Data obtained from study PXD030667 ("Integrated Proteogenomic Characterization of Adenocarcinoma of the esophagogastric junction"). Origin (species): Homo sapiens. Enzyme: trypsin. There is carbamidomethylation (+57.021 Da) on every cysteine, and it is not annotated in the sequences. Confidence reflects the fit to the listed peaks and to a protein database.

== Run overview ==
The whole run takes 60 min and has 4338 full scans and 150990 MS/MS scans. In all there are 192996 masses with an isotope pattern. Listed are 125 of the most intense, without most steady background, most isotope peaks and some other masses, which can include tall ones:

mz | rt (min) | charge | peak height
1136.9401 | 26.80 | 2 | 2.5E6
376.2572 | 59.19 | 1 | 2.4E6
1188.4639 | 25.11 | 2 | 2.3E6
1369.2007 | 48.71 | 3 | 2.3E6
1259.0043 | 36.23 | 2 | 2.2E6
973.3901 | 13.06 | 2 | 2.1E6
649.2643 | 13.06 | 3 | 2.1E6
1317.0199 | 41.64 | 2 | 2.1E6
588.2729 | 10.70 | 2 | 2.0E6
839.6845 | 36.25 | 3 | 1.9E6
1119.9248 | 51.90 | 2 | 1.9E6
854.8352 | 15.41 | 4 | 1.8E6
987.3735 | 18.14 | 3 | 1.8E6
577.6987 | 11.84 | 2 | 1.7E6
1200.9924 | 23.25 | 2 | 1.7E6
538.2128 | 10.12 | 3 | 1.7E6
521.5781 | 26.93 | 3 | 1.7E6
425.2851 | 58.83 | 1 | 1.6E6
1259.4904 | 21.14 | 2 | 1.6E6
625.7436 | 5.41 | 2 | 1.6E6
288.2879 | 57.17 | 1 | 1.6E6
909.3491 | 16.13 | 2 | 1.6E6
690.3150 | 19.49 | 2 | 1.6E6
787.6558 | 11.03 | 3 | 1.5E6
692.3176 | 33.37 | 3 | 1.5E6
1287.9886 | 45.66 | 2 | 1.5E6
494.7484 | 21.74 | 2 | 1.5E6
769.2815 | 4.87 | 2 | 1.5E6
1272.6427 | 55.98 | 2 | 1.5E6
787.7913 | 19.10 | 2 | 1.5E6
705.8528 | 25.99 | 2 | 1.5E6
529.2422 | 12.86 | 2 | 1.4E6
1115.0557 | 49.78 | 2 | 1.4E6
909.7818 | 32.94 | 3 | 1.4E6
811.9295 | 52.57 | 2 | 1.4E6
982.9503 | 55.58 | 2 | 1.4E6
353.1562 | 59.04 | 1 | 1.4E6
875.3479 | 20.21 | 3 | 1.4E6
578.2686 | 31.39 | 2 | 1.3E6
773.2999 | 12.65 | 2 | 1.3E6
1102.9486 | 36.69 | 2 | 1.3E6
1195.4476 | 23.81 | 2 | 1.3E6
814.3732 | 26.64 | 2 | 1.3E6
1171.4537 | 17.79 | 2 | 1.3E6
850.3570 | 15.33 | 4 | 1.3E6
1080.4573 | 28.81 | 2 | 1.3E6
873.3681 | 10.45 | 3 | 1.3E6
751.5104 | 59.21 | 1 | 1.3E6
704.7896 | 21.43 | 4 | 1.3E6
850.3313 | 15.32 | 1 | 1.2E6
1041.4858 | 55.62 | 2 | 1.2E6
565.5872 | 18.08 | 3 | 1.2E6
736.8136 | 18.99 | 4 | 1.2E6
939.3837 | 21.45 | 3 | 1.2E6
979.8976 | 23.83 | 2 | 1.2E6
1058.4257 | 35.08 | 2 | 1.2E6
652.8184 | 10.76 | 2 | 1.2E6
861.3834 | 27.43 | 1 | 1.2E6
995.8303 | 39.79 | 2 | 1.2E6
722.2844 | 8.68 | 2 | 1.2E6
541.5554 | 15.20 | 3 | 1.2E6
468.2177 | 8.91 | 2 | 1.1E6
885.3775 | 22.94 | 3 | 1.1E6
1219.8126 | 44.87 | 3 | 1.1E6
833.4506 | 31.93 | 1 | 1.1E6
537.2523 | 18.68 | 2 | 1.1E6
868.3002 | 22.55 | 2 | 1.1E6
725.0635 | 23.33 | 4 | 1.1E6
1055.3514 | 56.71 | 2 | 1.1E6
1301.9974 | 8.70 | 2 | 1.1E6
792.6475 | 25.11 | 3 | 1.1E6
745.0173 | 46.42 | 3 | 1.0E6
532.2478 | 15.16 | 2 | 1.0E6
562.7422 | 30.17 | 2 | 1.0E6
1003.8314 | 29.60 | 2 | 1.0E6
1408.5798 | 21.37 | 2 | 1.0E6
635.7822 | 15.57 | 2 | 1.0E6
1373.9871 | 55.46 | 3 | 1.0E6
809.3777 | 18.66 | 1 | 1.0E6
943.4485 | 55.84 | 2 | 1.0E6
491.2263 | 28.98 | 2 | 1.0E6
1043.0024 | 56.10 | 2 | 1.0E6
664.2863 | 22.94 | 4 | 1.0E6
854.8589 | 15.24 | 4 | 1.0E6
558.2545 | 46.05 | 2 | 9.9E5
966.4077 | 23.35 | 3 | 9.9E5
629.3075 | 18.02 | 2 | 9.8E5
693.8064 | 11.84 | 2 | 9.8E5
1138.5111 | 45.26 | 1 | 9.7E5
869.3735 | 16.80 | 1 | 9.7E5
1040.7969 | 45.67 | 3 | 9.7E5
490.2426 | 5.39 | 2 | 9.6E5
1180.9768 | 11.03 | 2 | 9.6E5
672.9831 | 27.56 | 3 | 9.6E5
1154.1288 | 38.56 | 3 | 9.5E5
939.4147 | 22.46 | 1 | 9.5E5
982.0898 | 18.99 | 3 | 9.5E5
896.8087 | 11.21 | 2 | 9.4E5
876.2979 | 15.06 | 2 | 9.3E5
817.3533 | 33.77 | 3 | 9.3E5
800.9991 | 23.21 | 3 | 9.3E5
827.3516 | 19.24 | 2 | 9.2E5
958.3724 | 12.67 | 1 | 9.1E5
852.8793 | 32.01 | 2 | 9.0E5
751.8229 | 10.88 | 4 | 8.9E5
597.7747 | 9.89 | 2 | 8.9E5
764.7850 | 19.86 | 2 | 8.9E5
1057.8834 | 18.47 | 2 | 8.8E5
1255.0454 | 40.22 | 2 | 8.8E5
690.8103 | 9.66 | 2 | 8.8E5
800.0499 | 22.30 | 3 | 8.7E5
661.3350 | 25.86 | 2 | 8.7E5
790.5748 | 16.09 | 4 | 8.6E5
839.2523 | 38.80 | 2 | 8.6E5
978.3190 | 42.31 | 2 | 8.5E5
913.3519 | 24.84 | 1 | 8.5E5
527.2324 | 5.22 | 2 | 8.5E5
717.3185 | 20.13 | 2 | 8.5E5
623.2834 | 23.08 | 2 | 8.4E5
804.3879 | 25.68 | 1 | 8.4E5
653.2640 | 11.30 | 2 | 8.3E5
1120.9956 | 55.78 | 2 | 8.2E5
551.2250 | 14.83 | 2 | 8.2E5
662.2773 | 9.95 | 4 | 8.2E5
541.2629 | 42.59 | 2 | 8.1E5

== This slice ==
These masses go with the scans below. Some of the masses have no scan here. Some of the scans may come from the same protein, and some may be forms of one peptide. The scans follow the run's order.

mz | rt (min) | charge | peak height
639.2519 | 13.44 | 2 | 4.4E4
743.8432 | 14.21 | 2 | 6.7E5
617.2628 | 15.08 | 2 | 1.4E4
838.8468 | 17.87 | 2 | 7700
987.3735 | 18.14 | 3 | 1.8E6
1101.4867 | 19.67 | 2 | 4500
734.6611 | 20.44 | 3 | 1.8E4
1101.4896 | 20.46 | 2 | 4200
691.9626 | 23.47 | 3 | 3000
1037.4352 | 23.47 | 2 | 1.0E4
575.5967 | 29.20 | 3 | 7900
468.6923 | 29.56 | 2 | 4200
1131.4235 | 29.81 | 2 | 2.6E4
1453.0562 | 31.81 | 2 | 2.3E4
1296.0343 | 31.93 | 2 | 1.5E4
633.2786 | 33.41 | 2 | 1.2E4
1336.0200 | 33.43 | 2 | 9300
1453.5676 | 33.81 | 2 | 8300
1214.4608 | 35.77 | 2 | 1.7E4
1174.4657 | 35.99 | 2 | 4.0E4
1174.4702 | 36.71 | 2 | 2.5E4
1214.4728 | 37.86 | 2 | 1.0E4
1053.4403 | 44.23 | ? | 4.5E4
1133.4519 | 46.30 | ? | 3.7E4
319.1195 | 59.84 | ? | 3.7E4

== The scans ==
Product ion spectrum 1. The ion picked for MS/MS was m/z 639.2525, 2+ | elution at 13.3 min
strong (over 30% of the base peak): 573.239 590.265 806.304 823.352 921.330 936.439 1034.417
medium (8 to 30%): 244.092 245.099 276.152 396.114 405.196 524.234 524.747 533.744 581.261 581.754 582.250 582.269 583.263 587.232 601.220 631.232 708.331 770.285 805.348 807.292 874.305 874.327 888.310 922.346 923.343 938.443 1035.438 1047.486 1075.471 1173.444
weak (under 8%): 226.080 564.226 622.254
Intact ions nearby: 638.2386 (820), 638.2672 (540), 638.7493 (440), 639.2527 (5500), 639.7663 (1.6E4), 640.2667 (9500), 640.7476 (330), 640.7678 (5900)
Assigned peaks:
276.152,y2+
405.196,y3+
806.304,y6+
921.330,y7+
1034.417,y8+
244.092,b2+
708.331,y6-H3PO4+
823.352,y7-H3PO4+
936.439,y8-H3PO4+
226.080,b2-H2O+
590.265,p-H3PO4++
396.114,int LDS[Phospho]
Possible sequences:
- NELDS[Phospho]PHEEK [very strong, 99%]

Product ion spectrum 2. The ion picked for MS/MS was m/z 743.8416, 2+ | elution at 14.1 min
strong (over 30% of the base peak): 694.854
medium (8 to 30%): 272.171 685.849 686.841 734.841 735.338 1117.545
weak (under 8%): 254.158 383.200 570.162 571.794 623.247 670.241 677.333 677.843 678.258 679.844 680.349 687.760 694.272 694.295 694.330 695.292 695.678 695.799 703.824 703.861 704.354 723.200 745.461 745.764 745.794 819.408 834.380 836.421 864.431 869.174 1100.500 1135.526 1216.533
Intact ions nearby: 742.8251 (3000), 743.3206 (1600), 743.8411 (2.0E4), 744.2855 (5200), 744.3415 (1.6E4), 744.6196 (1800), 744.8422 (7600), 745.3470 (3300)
Assigned peaks:
272.171,y2+
623.247,y5+
694.295,y6+
254.158,b2+
383.200,b3+
864.431,b9+
1135.526,y12-H3PO4+
1117.545,b12-H3PO4+
694.854,p-H3PO4++
734.841,p-H2O++
735.338,p-NH3++
Possible sequences:
- RPEGPGAQAPSS[Phospho]PR [moderate, 80%]
- RPEGPGAQAPS[Phospho]SPR [very weak, 10%]
The site of the modification is ambiguous.

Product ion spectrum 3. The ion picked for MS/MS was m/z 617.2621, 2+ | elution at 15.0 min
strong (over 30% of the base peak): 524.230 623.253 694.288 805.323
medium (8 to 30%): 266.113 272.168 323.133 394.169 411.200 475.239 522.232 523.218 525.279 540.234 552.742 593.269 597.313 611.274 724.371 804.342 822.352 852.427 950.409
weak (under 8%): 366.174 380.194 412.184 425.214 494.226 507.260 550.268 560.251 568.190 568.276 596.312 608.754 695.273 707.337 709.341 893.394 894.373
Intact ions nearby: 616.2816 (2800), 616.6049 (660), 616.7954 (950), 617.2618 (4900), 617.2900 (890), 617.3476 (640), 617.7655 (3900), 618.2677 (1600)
Assigned peaks:
272.168,y2+
623.253,y5+
694.288,y6+
822.352,y7+
893.394,y8+
950.409,y9+
524.230,y10++
552.742,y11++
412.184,b5+
540.234,b6+
611.274,b7+
525.279,y5-H3PO4+
596.312,y6-H3PO4+
724.371,y7-H3PO4+
804.342,y7-H2O+
805.323,y7-NH3+
852.427,y9-H3PO4+
475.239,y10-H3PO4++
266.113,b3-H2O+
323.133,b4-H2O+
394.169,b5-H2O+
522.232,b6-H2O+
523.218,b6-NH3+
593.269,b7-H2O+
568.276,p-H3PO4++
608.754,p-NH3++
425.214,int PGAQA
Possible sequences:
- EGPGAQAPSS[Phospho]PR [strong, 85%]
- EGPGAQAPS[Phospho]SPR [very weak, 10%]
The site of the modification is ambiguous.

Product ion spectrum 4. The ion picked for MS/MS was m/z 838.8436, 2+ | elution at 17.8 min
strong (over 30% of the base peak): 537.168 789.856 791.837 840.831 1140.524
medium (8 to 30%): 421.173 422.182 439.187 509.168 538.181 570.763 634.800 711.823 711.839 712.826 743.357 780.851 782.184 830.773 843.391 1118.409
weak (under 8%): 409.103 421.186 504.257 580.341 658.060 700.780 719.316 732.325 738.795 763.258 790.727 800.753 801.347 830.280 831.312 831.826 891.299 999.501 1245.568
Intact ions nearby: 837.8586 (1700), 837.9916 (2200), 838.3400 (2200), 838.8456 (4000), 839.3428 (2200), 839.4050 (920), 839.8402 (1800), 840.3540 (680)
Assigned peaks:
843.391,y8+
1140.524,y11+
570.763,y11++
634.800,y12++
711.839,y14++
537.168,b5+
763.258,b7+
439.187,b5-H3PO4+
789.856,p-H3PO4++
Possible sequences:
- SS[Phospho]PGQPEAGPEGAQER [weak, 55%]
- S[Phospho]SPGQPEAGPEGAQER [very weak, 15%]
- none of these [very weak, 30%]
The site of the modification is ambiguous.

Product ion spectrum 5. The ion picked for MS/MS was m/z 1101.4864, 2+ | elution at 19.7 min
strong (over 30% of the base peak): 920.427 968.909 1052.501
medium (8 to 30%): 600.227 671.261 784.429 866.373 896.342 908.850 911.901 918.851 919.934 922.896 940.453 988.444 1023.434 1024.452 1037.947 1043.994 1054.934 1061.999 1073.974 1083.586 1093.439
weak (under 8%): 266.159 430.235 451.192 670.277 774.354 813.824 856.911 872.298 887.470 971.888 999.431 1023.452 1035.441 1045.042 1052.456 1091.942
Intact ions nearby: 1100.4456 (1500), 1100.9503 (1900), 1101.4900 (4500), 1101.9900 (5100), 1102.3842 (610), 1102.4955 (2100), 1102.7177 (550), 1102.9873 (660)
Assigned peaks:
968.909,y22++
266.159,b2+
1023.452,b11+
971.888,b22++
784.429,y10-H3PO4+
919.934,y22-H3PO4++
988.444,y23-H3PO4++
922.896,b22-H3PO4++
1052.501,p-H3PO4++
Possible sequences:
- KHPGGGESDASPEAGS[Phospho]GGGGVALK [weak, 60%]
- none of these [weak, 40%]

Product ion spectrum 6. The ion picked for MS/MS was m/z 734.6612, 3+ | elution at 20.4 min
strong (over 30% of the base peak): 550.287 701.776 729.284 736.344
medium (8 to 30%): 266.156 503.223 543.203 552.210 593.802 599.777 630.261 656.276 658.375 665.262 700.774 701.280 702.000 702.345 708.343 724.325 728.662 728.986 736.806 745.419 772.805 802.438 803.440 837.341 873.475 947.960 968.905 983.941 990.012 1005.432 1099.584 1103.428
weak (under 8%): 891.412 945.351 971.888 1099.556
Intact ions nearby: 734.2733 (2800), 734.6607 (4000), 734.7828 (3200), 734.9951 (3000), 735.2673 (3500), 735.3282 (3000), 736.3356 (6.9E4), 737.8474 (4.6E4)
Assigned peaks:
658.375,y8+
745.419,y9+
802.438,y10+
873.475,y11+
1099.584,y13+
550.287,y13++
593.802,y14++
968.905,y22++
945.351,b9+
1103.428,b11+
552.210,b11++
665.262,b13++
700.774,b14++
729.284,b15++
772.805,b16++
971.888,b22++
1005.432,b11-H3PO4+
503.223,b11-H3PO4++
543.203,b11-H2O++
702.000,p-H3PO4+++
728.662,p-H2O+++
728.986,p-NH3+++
701.280,b14++ iso1
701.776,b14++ iso2
Possible sequences:
- KHPGGGES[Phospho]DASPEAGSGGGGVALK [moderate, 75%]
- KHPGGGESDAS[Phospho]PEAGSGGGGVALK [very weak, 15%]
The site of the modification is ambiguous.

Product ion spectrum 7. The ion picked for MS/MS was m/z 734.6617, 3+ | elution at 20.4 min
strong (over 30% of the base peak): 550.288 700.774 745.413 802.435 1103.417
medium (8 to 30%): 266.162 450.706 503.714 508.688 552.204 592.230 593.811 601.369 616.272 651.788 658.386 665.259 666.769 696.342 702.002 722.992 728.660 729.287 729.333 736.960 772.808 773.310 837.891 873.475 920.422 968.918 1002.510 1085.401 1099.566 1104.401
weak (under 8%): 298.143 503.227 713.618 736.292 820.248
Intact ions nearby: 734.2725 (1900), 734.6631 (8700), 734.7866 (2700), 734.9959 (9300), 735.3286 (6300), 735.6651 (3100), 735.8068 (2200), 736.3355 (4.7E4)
Assigned peaks:
601.369,y7+
658.386,y8+
745.413,y9+
802.435,y10+
873.475,y11+
1002.510,y12+
1099.566,y13+
550.288,y13++
593.811,y14++
968.918,y22++
266.162,b2+
508.688,b10++
1103.417,b11+
552.204,b11++
665.259,b13++
700.774,b14++
729.287,b15++
772.808,b16++
1085.401,b11-H2O+
503.227,b11-H3PO4++
592.230,b12-NH3++
616.272,b13-H3PO4++
651.788,b14-H3PO4++
702.002,p-H3PO4+++
728.660,p-H2O+++
773.310,b16++ iso1
Possible sequences:
- KHPGGGES[Phospho]DASPEAGSGGGGVALK [strong, 85%]
- none of these [very weak, 15%]

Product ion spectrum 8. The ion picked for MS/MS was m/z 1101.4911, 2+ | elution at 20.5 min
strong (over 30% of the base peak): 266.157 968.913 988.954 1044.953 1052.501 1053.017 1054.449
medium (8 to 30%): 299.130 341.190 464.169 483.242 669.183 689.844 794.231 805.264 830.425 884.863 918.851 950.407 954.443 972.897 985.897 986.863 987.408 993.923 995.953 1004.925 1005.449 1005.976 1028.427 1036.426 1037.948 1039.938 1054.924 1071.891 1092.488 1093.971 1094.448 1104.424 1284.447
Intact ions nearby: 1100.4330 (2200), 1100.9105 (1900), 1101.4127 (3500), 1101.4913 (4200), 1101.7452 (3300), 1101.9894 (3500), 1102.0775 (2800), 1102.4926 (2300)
Assigned peaks:
968.913,y22++
266.157,b2+
1028.427,b23++
1005.449,b11-H3PO4+
1052.501,p-H3PO4++
1092.488,p-H2O++
Possible sequences:
- KHPGGGESDAS[Phospho]PEAGSGGGGVALK [weak, 40%]
- KHPGGGES[Phospho]DASPEAGSGGGGVALK [very weak, 15%]
- KHPGGGESDASPEAGS[Phospho]GGGGVALK [very weak, 5%]
- none of these [weak, 40%]
The site of the modification is ambiguous.

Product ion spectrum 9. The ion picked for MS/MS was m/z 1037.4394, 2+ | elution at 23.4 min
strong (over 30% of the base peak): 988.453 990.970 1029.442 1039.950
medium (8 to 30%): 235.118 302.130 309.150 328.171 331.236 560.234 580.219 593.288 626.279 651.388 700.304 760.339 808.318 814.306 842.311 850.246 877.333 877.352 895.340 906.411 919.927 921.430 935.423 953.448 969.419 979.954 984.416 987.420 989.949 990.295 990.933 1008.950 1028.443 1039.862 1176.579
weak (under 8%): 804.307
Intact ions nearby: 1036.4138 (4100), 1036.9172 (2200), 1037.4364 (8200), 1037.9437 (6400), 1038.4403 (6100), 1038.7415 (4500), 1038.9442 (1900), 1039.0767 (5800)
Assigned peaks:
331.236,y3+
953.448,y11+
235.118,b2+
808.318,b9+
895.340,b10+
935.423,y11-H2O+
919.927,y22-H3PO4++
877.352,b10-H2O+
988.453,p-H3PO4++
1028.443,p-H2O++
Possible sequences:
- HPGGGESDASPEAGS[Phospho]GGGGVALK [strong, 85%]
- HPGGGESDAS[Phospho]PEAGSGGGGVALK [very weak, 5%]
The site of the modification is ambiguous.

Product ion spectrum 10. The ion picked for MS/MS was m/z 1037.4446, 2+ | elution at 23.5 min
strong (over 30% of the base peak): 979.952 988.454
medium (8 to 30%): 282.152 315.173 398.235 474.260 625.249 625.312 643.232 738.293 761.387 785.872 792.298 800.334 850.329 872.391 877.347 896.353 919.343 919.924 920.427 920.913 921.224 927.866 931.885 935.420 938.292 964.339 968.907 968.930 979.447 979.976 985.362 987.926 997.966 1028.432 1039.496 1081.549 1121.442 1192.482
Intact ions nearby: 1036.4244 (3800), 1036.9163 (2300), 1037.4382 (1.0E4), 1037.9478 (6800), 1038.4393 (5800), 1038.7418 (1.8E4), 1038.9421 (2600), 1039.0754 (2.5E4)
Assigned peaks:
968.907,y22++
1121.442,b12+
1192.482,b13+
625.249,b14++
935.420,y11-H2O+
1081.549,y13-H3PO4+
785.872,y18-H3PO4++
919.924,y22-H3PO4++
877.347,b10-H2O+
988.454,p-H3PO4++
1028.432,p-H2O++
920.427,y22-H3PO4++ iso1
Possible sequences:
- HPGGGESDASPEAGS[Phospho]GGGGVALK [strong, 85%]
- none of these [very weak, 15%]

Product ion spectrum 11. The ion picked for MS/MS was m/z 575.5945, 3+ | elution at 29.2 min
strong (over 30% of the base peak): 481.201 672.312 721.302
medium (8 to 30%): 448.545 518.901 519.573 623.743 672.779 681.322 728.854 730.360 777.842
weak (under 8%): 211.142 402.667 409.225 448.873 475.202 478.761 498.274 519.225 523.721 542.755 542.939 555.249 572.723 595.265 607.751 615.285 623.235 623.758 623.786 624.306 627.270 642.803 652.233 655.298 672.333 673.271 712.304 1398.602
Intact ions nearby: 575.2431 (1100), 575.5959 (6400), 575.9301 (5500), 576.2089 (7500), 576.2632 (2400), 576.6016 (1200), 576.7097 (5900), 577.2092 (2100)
Assigned peaks:
409.225,y3+
572.723,y8++
623.235,y9++
672.779,y10++
721.302,y11++
481.201,y11+++
777.842,y12++
518.901,y12+++
623.786,y10-H3PO4++
672.312,y11-H3PO4++
712.304,y11-H2O++
728.854,y12-H3PO4++
542.939,p-H3PO4+++
211.142,int LP
595.265,int PVTCH
Possible sequences:
- AVLPVTCHRDS[Phospho]FSR [moderate, 65%]
- AVLPVTCHRDSFS[Phospho]R [very weak, 15%]
- AVLPVT[Phospho]CHRDSFSR [very weak, 5%]
The site of the modification is ambiguous.

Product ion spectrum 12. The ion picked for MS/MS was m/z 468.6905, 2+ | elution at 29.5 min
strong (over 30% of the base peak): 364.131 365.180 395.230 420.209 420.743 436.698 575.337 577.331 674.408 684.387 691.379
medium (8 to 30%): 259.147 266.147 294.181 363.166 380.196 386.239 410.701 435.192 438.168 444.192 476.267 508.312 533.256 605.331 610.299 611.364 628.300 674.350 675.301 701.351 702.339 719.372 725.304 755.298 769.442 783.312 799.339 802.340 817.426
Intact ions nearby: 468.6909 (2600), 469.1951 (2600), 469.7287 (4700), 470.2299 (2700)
Assigned peaks:
294.181,y2+
395.230,y3+
508.312,y4+
675.301,y5+
577.331,y5-H3PO4+
691.379,y6-H3PO4+
444.192,b4-H3PO4+
436.698,p-CH4SO++
Possible sequences:
- M[Oxidation]NS[Phospho]LTFK [very strong, 99%]

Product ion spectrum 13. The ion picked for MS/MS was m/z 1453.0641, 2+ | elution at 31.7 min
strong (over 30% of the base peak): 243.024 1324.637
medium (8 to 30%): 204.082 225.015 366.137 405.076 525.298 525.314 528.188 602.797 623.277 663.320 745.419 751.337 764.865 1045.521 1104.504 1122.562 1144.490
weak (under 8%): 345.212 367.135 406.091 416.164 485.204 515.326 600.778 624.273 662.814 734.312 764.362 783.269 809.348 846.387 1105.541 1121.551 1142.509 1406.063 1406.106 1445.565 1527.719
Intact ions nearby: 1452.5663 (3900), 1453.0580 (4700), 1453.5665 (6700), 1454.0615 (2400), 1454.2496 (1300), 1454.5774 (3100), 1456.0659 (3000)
Assigned peaks:
345.212,y3+
623.277,y5+
751.337,y6+
1142.509,y9+
525.298,y5-H3PO4+
734.312,y6-NH3+
Possible sequences:
- GSGTEEANEDMEEQQQPMYQPT[Phospho]PTK [weak, 60%]
- none of these [weak, 40%]

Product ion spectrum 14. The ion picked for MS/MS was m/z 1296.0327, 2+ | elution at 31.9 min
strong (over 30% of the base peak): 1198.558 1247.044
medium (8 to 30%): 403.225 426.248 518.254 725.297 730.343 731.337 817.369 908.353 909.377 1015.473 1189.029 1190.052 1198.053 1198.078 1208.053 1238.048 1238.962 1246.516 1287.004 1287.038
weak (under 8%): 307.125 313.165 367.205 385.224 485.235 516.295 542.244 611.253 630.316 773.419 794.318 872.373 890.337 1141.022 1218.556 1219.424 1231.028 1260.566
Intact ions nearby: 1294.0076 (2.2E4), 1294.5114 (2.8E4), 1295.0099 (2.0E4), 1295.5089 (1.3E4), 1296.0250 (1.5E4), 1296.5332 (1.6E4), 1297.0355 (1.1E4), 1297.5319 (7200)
Assigned peaks:
403.225,y3+
518.254,y4+
730.343,y6+
817.369,y7+
1015.473,y9+
1260.566,y12+
611.253,b5+
725.297,b6+
385.224,y3-H2O+
313.165,b3-H3PO4+
426.248,b4-H3PO4+
794.318,b7-H3PO4+
908.353,b8-H3PO4+
1247.044,p-H3PO4++
1287.038,p-H2O++
Possible sequences:
- SRS[Phospho]LSNS[Phospho]NPDISGTPTSPDDEVR [weak, 50%]
- S[Phospho]RSLSNS[Phospho]NPDISGTPTSPDDEVR [very weak, 25%]
- SRSLS[Phospho]NS[Phospho]NPDISGTPTSPDDEVR [very weak, 10%]
- SRS[Phospho]LS[Phospho]NSNPDISGTPTSPDDEVR [very weak, 5%]
The site of the modification is ambiguous.

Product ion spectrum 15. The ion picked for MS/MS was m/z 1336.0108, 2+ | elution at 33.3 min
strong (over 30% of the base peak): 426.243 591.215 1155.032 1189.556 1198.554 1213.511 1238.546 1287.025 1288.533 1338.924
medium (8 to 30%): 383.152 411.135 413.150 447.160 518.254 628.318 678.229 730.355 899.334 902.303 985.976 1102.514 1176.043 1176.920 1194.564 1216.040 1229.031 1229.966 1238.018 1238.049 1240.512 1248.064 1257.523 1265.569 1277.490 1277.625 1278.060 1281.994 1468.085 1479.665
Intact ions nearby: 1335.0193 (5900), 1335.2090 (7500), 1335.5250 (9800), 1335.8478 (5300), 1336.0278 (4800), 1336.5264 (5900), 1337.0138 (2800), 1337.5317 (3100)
Assigned peaks: -
Possible sequences: no reliable match

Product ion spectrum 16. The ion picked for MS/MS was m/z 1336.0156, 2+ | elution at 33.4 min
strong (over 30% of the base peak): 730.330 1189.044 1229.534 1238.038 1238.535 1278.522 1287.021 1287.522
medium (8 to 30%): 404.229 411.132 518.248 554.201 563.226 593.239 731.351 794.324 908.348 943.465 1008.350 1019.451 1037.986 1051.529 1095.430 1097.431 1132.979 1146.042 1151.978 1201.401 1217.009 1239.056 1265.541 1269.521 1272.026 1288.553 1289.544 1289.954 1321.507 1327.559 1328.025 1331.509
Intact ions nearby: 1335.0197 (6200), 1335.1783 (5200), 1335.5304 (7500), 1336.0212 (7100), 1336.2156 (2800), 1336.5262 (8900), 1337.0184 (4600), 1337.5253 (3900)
Assigned peaks:
518.248,y4+
730.330,y6+
1095.430,y9+
411.132,b3+
1331.509,b11+
593.239,b5-H3PO4+
794.324,b7-H3PO4+
908.348,b8-H3PO4+
1201.401,b10-NH3+
1287.021,p-H3PO4++
1287.522,p-H3PO4++ iso1
Possible sequences:
- S[Phospho]RSLS[Phospho]NSNPDISGTPTS[Phospho]PDDEVR [very weak, 20%]
- S[Phospho]RSLSNS[Phospho]NPDISGTPTS[Phospho]PDDEVR [very weak, 15%]
- S[Phospho]RS[Phospho]LSNSNPDISGTPTS[Phospho]PDDEVR [very weak, 10%]
- SRS[Phospho]LS[Phospho]NSNPDISGTPTS[Phospho]PDDEVR [very weak, 10%]
- none of these [weak, 45%]
The site of the modification is ambiguous.

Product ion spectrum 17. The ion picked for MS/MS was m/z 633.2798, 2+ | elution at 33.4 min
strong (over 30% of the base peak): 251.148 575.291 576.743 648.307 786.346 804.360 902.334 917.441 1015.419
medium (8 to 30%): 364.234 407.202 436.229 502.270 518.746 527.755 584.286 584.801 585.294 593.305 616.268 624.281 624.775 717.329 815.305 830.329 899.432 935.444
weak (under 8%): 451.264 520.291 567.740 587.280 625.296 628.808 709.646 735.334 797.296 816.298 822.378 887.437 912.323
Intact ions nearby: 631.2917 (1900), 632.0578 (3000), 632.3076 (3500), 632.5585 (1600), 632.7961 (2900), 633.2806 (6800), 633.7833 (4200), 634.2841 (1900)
Assigned peaks:
436.229,y3+
648.307,y5+
815.305,y6+
902.334,y7+
1015.419,y8+
576.743,y9++
251.148,b2+
364.234,b3+
451.264,b4+
717.329,y6-H3PO4+
797.296,y6-H2O+
804.360,y7-H3PO4+
917.441,y8-H3PO4+
527.755,y9-H3PO4++
567.740,y9-H2O++
520.291,b5-H3PO4+
624.281,p-H2O++
624.775,p-NH3++
Possible sequences:
- LHLSS[Phospho]PDNFR [very strong, 99%]

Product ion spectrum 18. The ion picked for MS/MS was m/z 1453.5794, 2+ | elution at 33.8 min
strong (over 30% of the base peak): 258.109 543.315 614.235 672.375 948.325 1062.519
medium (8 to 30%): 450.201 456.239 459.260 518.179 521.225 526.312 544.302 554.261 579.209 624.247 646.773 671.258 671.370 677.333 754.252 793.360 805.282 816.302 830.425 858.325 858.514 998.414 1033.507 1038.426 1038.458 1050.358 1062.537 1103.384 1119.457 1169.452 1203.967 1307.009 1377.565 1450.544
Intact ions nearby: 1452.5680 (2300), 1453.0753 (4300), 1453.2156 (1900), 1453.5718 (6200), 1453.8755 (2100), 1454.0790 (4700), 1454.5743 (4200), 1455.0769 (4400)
Assigned peaks:
543.315,y5+
671.370,y6+
1062.537,y9+
614.235,b7-H3PO4+
1103.384,b11-H3PO4+
672.375,y6+ iso1
Possible sequences:
- GS[Phospho]GTEEANEDMEEQQQPMYQPTPTK with an M+1 precursor [very weak, 30%]
- GSGT[Phospho]EEANEDMEEQQQPMYQPTPTK with an M+1 precursor [very weak, 25%]
- none of these [weak, 45%]
The site of the modification is ambiguous.

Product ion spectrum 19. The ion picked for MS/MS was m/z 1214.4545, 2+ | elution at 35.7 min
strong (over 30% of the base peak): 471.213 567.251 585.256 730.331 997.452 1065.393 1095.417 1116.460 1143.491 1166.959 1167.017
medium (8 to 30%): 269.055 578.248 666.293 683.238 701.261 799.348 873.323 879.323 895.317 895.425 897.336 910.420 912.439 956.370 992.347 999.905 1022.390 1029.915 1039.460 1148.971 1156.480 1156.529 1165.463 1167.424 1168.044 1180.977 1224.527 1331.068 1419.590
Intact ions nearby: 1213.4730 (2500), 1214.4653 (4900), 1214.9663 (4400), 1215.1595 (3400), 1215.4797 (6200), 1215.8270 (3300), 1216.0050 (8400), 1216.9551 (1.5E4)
Assigned peaks:
730.331,y6+
897.336,y7+
1095.417,y9+
873.323,y15++
683.238,b6+
895.317,b8+
799.348,y7-H3PO4+
879.323,y7-H2O+
997.452,y9-H3PO4+
1065.393,y19-H3PO4++
471.213,b5-H3PO4+
585.256,b6-H3PO4+
910.420,b9-H3PO4+
1165.463,p-H3PO4++
Possible sequences:
- SLSNS[Phospho]NPDIS[Phospho]GTPTS[Phospho]PDDEVR [very weak, 25%]
- S[Phospho]LSNSNPDIS[Phospho]GTPTS[Phospho]PDDEVR [very weak, 25%]
- S[Phospho]LSNSNPDISGT[Phospho]PTS[Phospho]PDDEVR [very weak, 10%]
- SLSNS[Phospho]NPDISGT[Phospho]PTS[Phospho]PDDEVR [very weak, 10%]
- none of these [very weak, 30%]
The site of the modification is ambiguous.

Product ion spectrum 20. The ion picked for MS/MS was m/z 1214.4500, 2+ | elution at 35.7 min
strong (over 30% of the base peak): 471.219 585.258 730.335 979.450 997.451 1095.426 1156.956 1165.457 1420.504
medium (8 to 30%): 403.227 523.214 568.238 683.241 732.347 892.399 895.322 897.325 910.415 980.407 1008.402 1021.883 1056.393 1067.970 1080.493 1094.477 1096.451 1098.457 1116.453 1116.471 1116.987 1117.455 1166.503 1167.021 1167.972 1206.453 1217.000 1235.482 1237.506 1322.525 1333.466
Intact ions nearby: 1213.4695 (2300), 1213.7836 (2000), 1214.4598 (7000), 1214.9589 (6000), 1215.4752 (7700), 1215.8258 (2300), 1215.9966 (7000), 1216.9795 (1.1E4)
Assigned peaks:
403.227,y3+
730.335,y6+
897.325,y7+
1420.504,y12+
683.241,b6+
895.322,b8+
1008.402,b9+
1095.426,b10+
1333.466,b12+
1322.525,y12-H3PO4+
1021.883,y18-H3PO4++
471.219,b5-H3PO4+
585.258,b6-H3PO4+
910.415,b9-H3PO4+
997.451,b10-H3PO4+
1235.482,b12-H3PO4+
980.407,a9+
1165.457,p-H3PO4++
Possible sequences:
- SLSNS[Phospho]NPDISGT[Phospho]PTS[Phospho]PDDEVR [weak, 45%]
- SLS[Phospho]NSNPDISGT[Phospho]PTS[Phospho]PDDEVR [very weak, 15%]
- SLSNS[Phospho]NPDIS[Phospho]GTPTS[Phospho]PDDEVR [very weak, 10%]
- S[Phospho]LSNSNPDISGT[Phospho]PTS[Phospho]PDDEVR [very weak, 10%]
- none of these [very weak, 20%]
The site of the modification is ambiguous.

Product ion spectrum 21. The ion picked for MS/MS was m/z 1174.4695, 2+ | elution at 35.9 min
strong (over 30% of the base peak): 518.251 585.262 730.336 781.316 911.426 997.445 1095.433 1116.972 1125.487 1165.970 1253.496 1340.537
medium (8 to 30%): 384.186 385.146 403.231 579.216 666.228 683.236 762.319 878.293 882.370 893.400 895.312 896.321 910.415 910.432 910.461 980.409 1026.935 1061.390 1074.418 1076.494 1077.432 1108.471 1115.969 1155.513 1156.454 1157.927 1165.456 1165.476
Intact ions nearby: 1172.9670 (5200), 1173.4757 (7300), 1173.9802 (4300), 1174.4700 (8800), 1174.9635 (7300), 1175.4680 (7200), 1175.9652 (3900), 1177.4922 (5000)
Assigned peaks:
403.231,y3+
518.251,y4+
730.336,y6+
1340.537,y12+
1074.418,y19++
683.236,b6+
895.312,b8+
1095.433,b10+
1253.496,b12+
384.186,b4-H2O+
585.262,b6-H3PO4+
878.293,b8-NH3+
910.432,b9-H3PO4+
997.445,b10-H3PO4+
1077.432,b10-H2O+
1155.513,b12-H3PO4+
1125.487,p-H3PO4++
1165.456,p-H2O++
1165.970,p-NH3++
896.321,b8+ iso1
Possible sequences:
- SLSNS[Phospho]NPDISGTPTS[Phospho]PDDEVR [weak, 55%]
- S[Phospho]LSNSNPDISGTPTS[Phospho]PDDEVR [very weak, 20%]
- SLS[Phospho]NSNPDISGTPTS[Phospho]PDDEVR [very weak, 15%]
- none of these [very weak, 10%]
The site of the modification is ambiguous.

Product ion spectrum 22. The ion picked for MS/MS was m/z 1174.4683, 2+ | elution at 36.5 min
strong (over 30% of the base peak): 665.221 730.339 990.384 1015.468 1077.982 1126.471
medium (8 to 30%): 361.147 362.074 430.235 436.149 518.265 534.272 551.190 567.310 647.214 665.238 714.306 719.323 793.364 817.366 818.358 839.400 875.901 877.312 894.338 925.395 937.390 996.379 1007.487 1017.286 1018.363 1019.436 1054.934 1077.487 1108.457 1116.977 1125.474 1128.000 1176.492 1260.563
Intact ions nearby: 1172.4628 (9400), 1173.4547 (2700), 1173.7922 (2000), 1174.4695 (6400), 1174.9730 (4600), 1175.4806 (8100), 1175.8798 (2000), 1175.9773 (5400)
Assigned peaks:
518.265,y4+
730.339,y6+
817.366,y7+
1015.468,y9+
1260.563,y12+
793.364,y15++
925.395,y17-NH3++
551.190,b5-H3PO4+
665.221,b6-H3PO4+
877.312,b8-H3PO4+
990.384,b9-H3PO4+
1125.474,p-H3PO4++
Possible sequences:
- S[Phospho]LSNS[Phospho]NPDISGTPTSPDDEVR [very weak, 35%]
- SLS[Phospho]NS[Phospho]NPDISGTPTSPDDEVR [very weak, 30%]
- S[Phospho]LS[Phospho]NSNPDISGTPTSPDDEVR [very weak, 25%]
The site of the modification is ambiguous.

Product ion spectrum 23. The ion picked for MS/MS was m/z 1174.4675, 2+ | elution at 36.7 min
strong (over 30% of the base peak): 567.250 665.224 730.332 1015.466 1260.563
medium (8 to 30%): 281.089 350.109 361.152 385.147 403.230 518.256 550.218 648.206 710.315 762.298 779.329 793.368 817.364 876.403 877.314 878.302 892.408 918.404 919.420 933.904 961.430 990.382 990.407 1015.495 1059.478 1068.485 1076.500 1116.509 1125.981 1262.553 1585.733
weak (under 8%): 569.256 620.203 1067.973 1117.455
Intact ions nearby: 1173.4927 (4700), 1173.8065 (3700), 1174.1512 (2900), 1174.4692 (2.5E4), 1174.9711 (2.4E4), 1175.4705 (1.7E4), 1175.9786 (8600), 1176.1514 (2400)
Assigned peaks:
403.230,y3+
518.256,y4+
730.332,y6+
817.364,y7+
918.404,y8+
1015.466,y9+
1116.509,y10+
1260.563,y12+
1585.733,y15+
793.368,y15++
281.089,b2+
350.109,b3-H3PO4+
665.224,b6-H3PO4+
877.314,b8-H3PO4+
990.382,b9-H3PO4+
Possible sequences:
- S[Phospho]LS[Phospho]NSNPDISGTPTSPDDEVR [moderate, 65%]
- S[Phospho]LSNS[Phospho]NPDISGTPTSPDDEVR [very weak, 30%]
The site of the modification is ambiguous.

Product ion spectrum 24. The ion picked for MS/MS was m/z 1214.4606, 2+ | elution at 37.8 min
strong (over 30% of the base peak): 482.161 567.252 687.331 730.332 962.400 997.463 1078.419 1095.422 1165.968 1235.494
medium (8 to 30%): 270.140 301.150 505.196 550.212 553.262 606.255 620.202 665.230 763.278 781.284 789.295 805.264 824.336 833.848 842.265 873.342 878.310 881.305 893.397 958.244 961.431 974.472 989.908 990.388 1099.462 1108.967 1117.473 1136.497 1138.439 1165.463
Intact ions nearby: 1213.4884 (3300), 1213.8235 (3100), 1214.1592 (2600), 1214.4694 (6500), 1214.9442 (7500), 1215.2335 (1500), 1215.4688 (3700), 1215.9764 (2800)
Assigned peaks:
730.332,y6+
873.342,y15++
482.161,b4+
1095.422,b10+
824.336,y15-H3PO4++
270.140,b3-H3PO4+
665.230,b6-H2O+
763.278,b7-NH3+
878.310,b8-NH3+
990.388,b9-H2O+
997.463,b10-H3PO4+
1078.419,b10-NH3+
1235.494,b12-H3PO4+
1165.463,p-H3PO4++
Possible sequences:
- S[Phospho]LSNSNPDISGT[Phospho]PTS[Phospho]PDDEVR [very weak, 25%]
- SLS[Phospho]NSNPDISGT[Phospho]PTS[Phospho]PDDEVR [very weak, 15%]
- S[Phospho]LSNSNPDIS[Phospho]GTPTS[Phospho]PDDEVR [very weak, 10%]
- SLSNS[Phospho]NPDISGT[Phospho]PTS[Phospho]PDDEVR [very weak, 10%]
- none of these [weak, 40%]
The site of the modification is ambiguous.

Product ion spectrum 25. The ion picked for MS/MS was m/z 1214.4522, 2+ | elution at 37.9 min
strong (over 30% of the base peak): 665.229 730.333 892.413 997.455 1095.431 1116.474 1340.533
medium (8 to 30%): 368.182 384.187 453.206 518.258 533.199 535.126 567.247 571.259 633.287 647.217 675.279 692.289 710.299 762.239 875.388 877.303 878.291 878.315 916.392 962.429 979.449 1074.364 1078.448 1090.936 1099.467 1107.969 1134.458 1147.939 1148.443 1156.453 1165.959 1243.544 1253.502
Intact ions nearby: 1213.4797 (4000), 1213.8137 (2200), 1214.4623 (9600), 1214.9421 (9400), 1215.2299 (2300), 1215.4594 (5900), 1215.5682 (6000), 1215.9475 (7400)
Assigned peaks:
518.258,y4+
633.287,y5+
730.333,y6+
1095.431,y9+
1253.502,y11+
1340.533,y12+
997.455,y9-H3PO4+
384.187,b4-H3PO4+
665.229,b6-H3PO4+
877.303,b8-H3PO4+
Possible sequences:
- SLS[Phospho]NS[Phospho]NPDISGTPTS[Phospho]PDDEVR [weak, 40%]
- S[Phospho]LSNS[Phospho]NPDISGTPTS[Phospho]PDDEVR [weak, 40%]
- S[Phospho]LS[Phospho]NSNPDISGTPTS[Phospho]PDDEVR [very weak, 10%]
The site of the modification is ambiguous.

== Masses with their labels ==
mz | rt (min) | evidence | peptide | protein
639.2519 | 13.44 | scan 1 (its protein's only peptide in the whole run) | NELDS[Phospho]PHEEK | TRMT10A (rests on one peptide)
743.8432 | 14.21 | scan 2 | RPEGPGAQAPSS[Phospho]PR (site uncertain) | TXLNA
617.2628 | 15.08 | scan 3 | EGPGAQAPSS[Phospho]PR (site uncertain) | TXLNA
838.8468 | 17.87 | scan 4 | SS[Phospho]PGQPEAGPEGAQER (uncertain) | TXLNA, if the peptide is right
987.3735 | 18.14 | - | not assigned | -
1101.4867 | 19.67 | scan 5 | KHPGGGESDASPEAGS[Phospho]GGGGVALK (uncertain) | SLC7A8, if the peptide is right
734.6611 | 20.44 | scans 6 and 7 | KHPGGGES[Phospho]DASPEAGSGGGGVALK | SLC7A8
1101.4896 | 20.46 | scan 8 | KHPGGGESDAS[Phospho]PEAGSGGGGVALK (only a guess) | SLC7A8, if the peptide is right
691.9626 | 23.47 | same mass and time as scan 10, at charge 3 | HPGGGESDASPEAGS[Phospho]GGGGVALK | SLC7A8
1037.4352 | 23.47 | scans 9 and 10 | HPGGGESDASPEAGS[Phospho]GGGGVALK | SLC7A8
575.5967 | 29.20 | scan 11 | AVLPVTCHRDS[Phospho]FSR (site uncertain) | DOCK7
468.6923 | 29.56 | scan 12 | M[Oxidation]NS[Phospho]LTFK | DOCK7
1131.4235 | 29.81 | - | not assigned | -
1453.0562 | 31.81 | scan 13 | GSGTEEANEDMEEQQQPMYQPT[Phospho]PTK (uncertain) | SLC7A8, if the peptide is right
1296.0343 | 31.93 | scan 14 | SRS[Phospho]LSNS[Phospho]NPDISGTPTSPDDEVR (site uncertain) | DOCK7
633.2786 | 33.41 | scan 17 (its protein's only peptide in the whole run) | LHLSS[Phospho]PDNFR | MYO6 (rests on one peptide)
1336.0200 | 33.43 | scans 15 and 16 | S[Phospho]RSLS[Phospho]NSNPDISGTPTS[Phospho]PDDEVR (only a guess) | DOCK7, if the peptide is right
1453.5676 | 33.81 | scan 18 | GS[Phospho]GTEEANEDMEEQQQPMYQPTPTK with an M+1 precursor (only a guess) | SLC7A8, if the peptide is right
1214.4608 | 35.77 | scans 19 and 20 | SLSNS[Phospho]NPDISGT[Phospho]PTS[Phospho]PDDEVR (site uncertain) | DOCK7
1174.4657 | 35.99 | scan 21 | SLSNS[Phospho]NPDISGTPTS[Phospho]PDDEVR (site uncertain) | DOCK7
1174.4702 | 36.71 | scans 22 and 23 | S[Phospho]LS[Phospho]NSNPDISGTPTSPDDEVR (site uncertain) | DOCK7
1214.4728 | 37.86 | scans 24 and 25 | SLS[Phospho]NS[Phospho]NPDISGTPTS[Phospho]PDDEVR (site uncertain) | DOCK7
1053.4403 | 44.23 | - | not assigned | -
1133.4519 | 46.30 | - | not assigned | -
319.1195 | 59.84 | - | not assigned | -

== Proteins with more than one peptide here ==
- Scans 2 and 3: 2 peptides of Alpha-taxilin (TXLNA, P40222). These scans cover residues 504-517 of its 546 residues. Scan 4 may belong here too.
- Scans 6, 7, 9 and 10: 2 peptides of Large neutral amino acids transporter small subunit 2 (SLC7A8, Q9UHI5). These scans cover residues 14-37 of its 535 residues. Scans 5, 8, 13 and 18 may belong here too.
- Scans 11, 12, 14, 20, 21, 22, 23 and 25: 4 peptides of Dedicator of cytokinesis protein 7 (DOCK7, Q96N67). These scans cover residues 894-916, 1381-1387 and 2119-2132 of its 2140 residues. Scans 16, 19 and 24 may belong here too.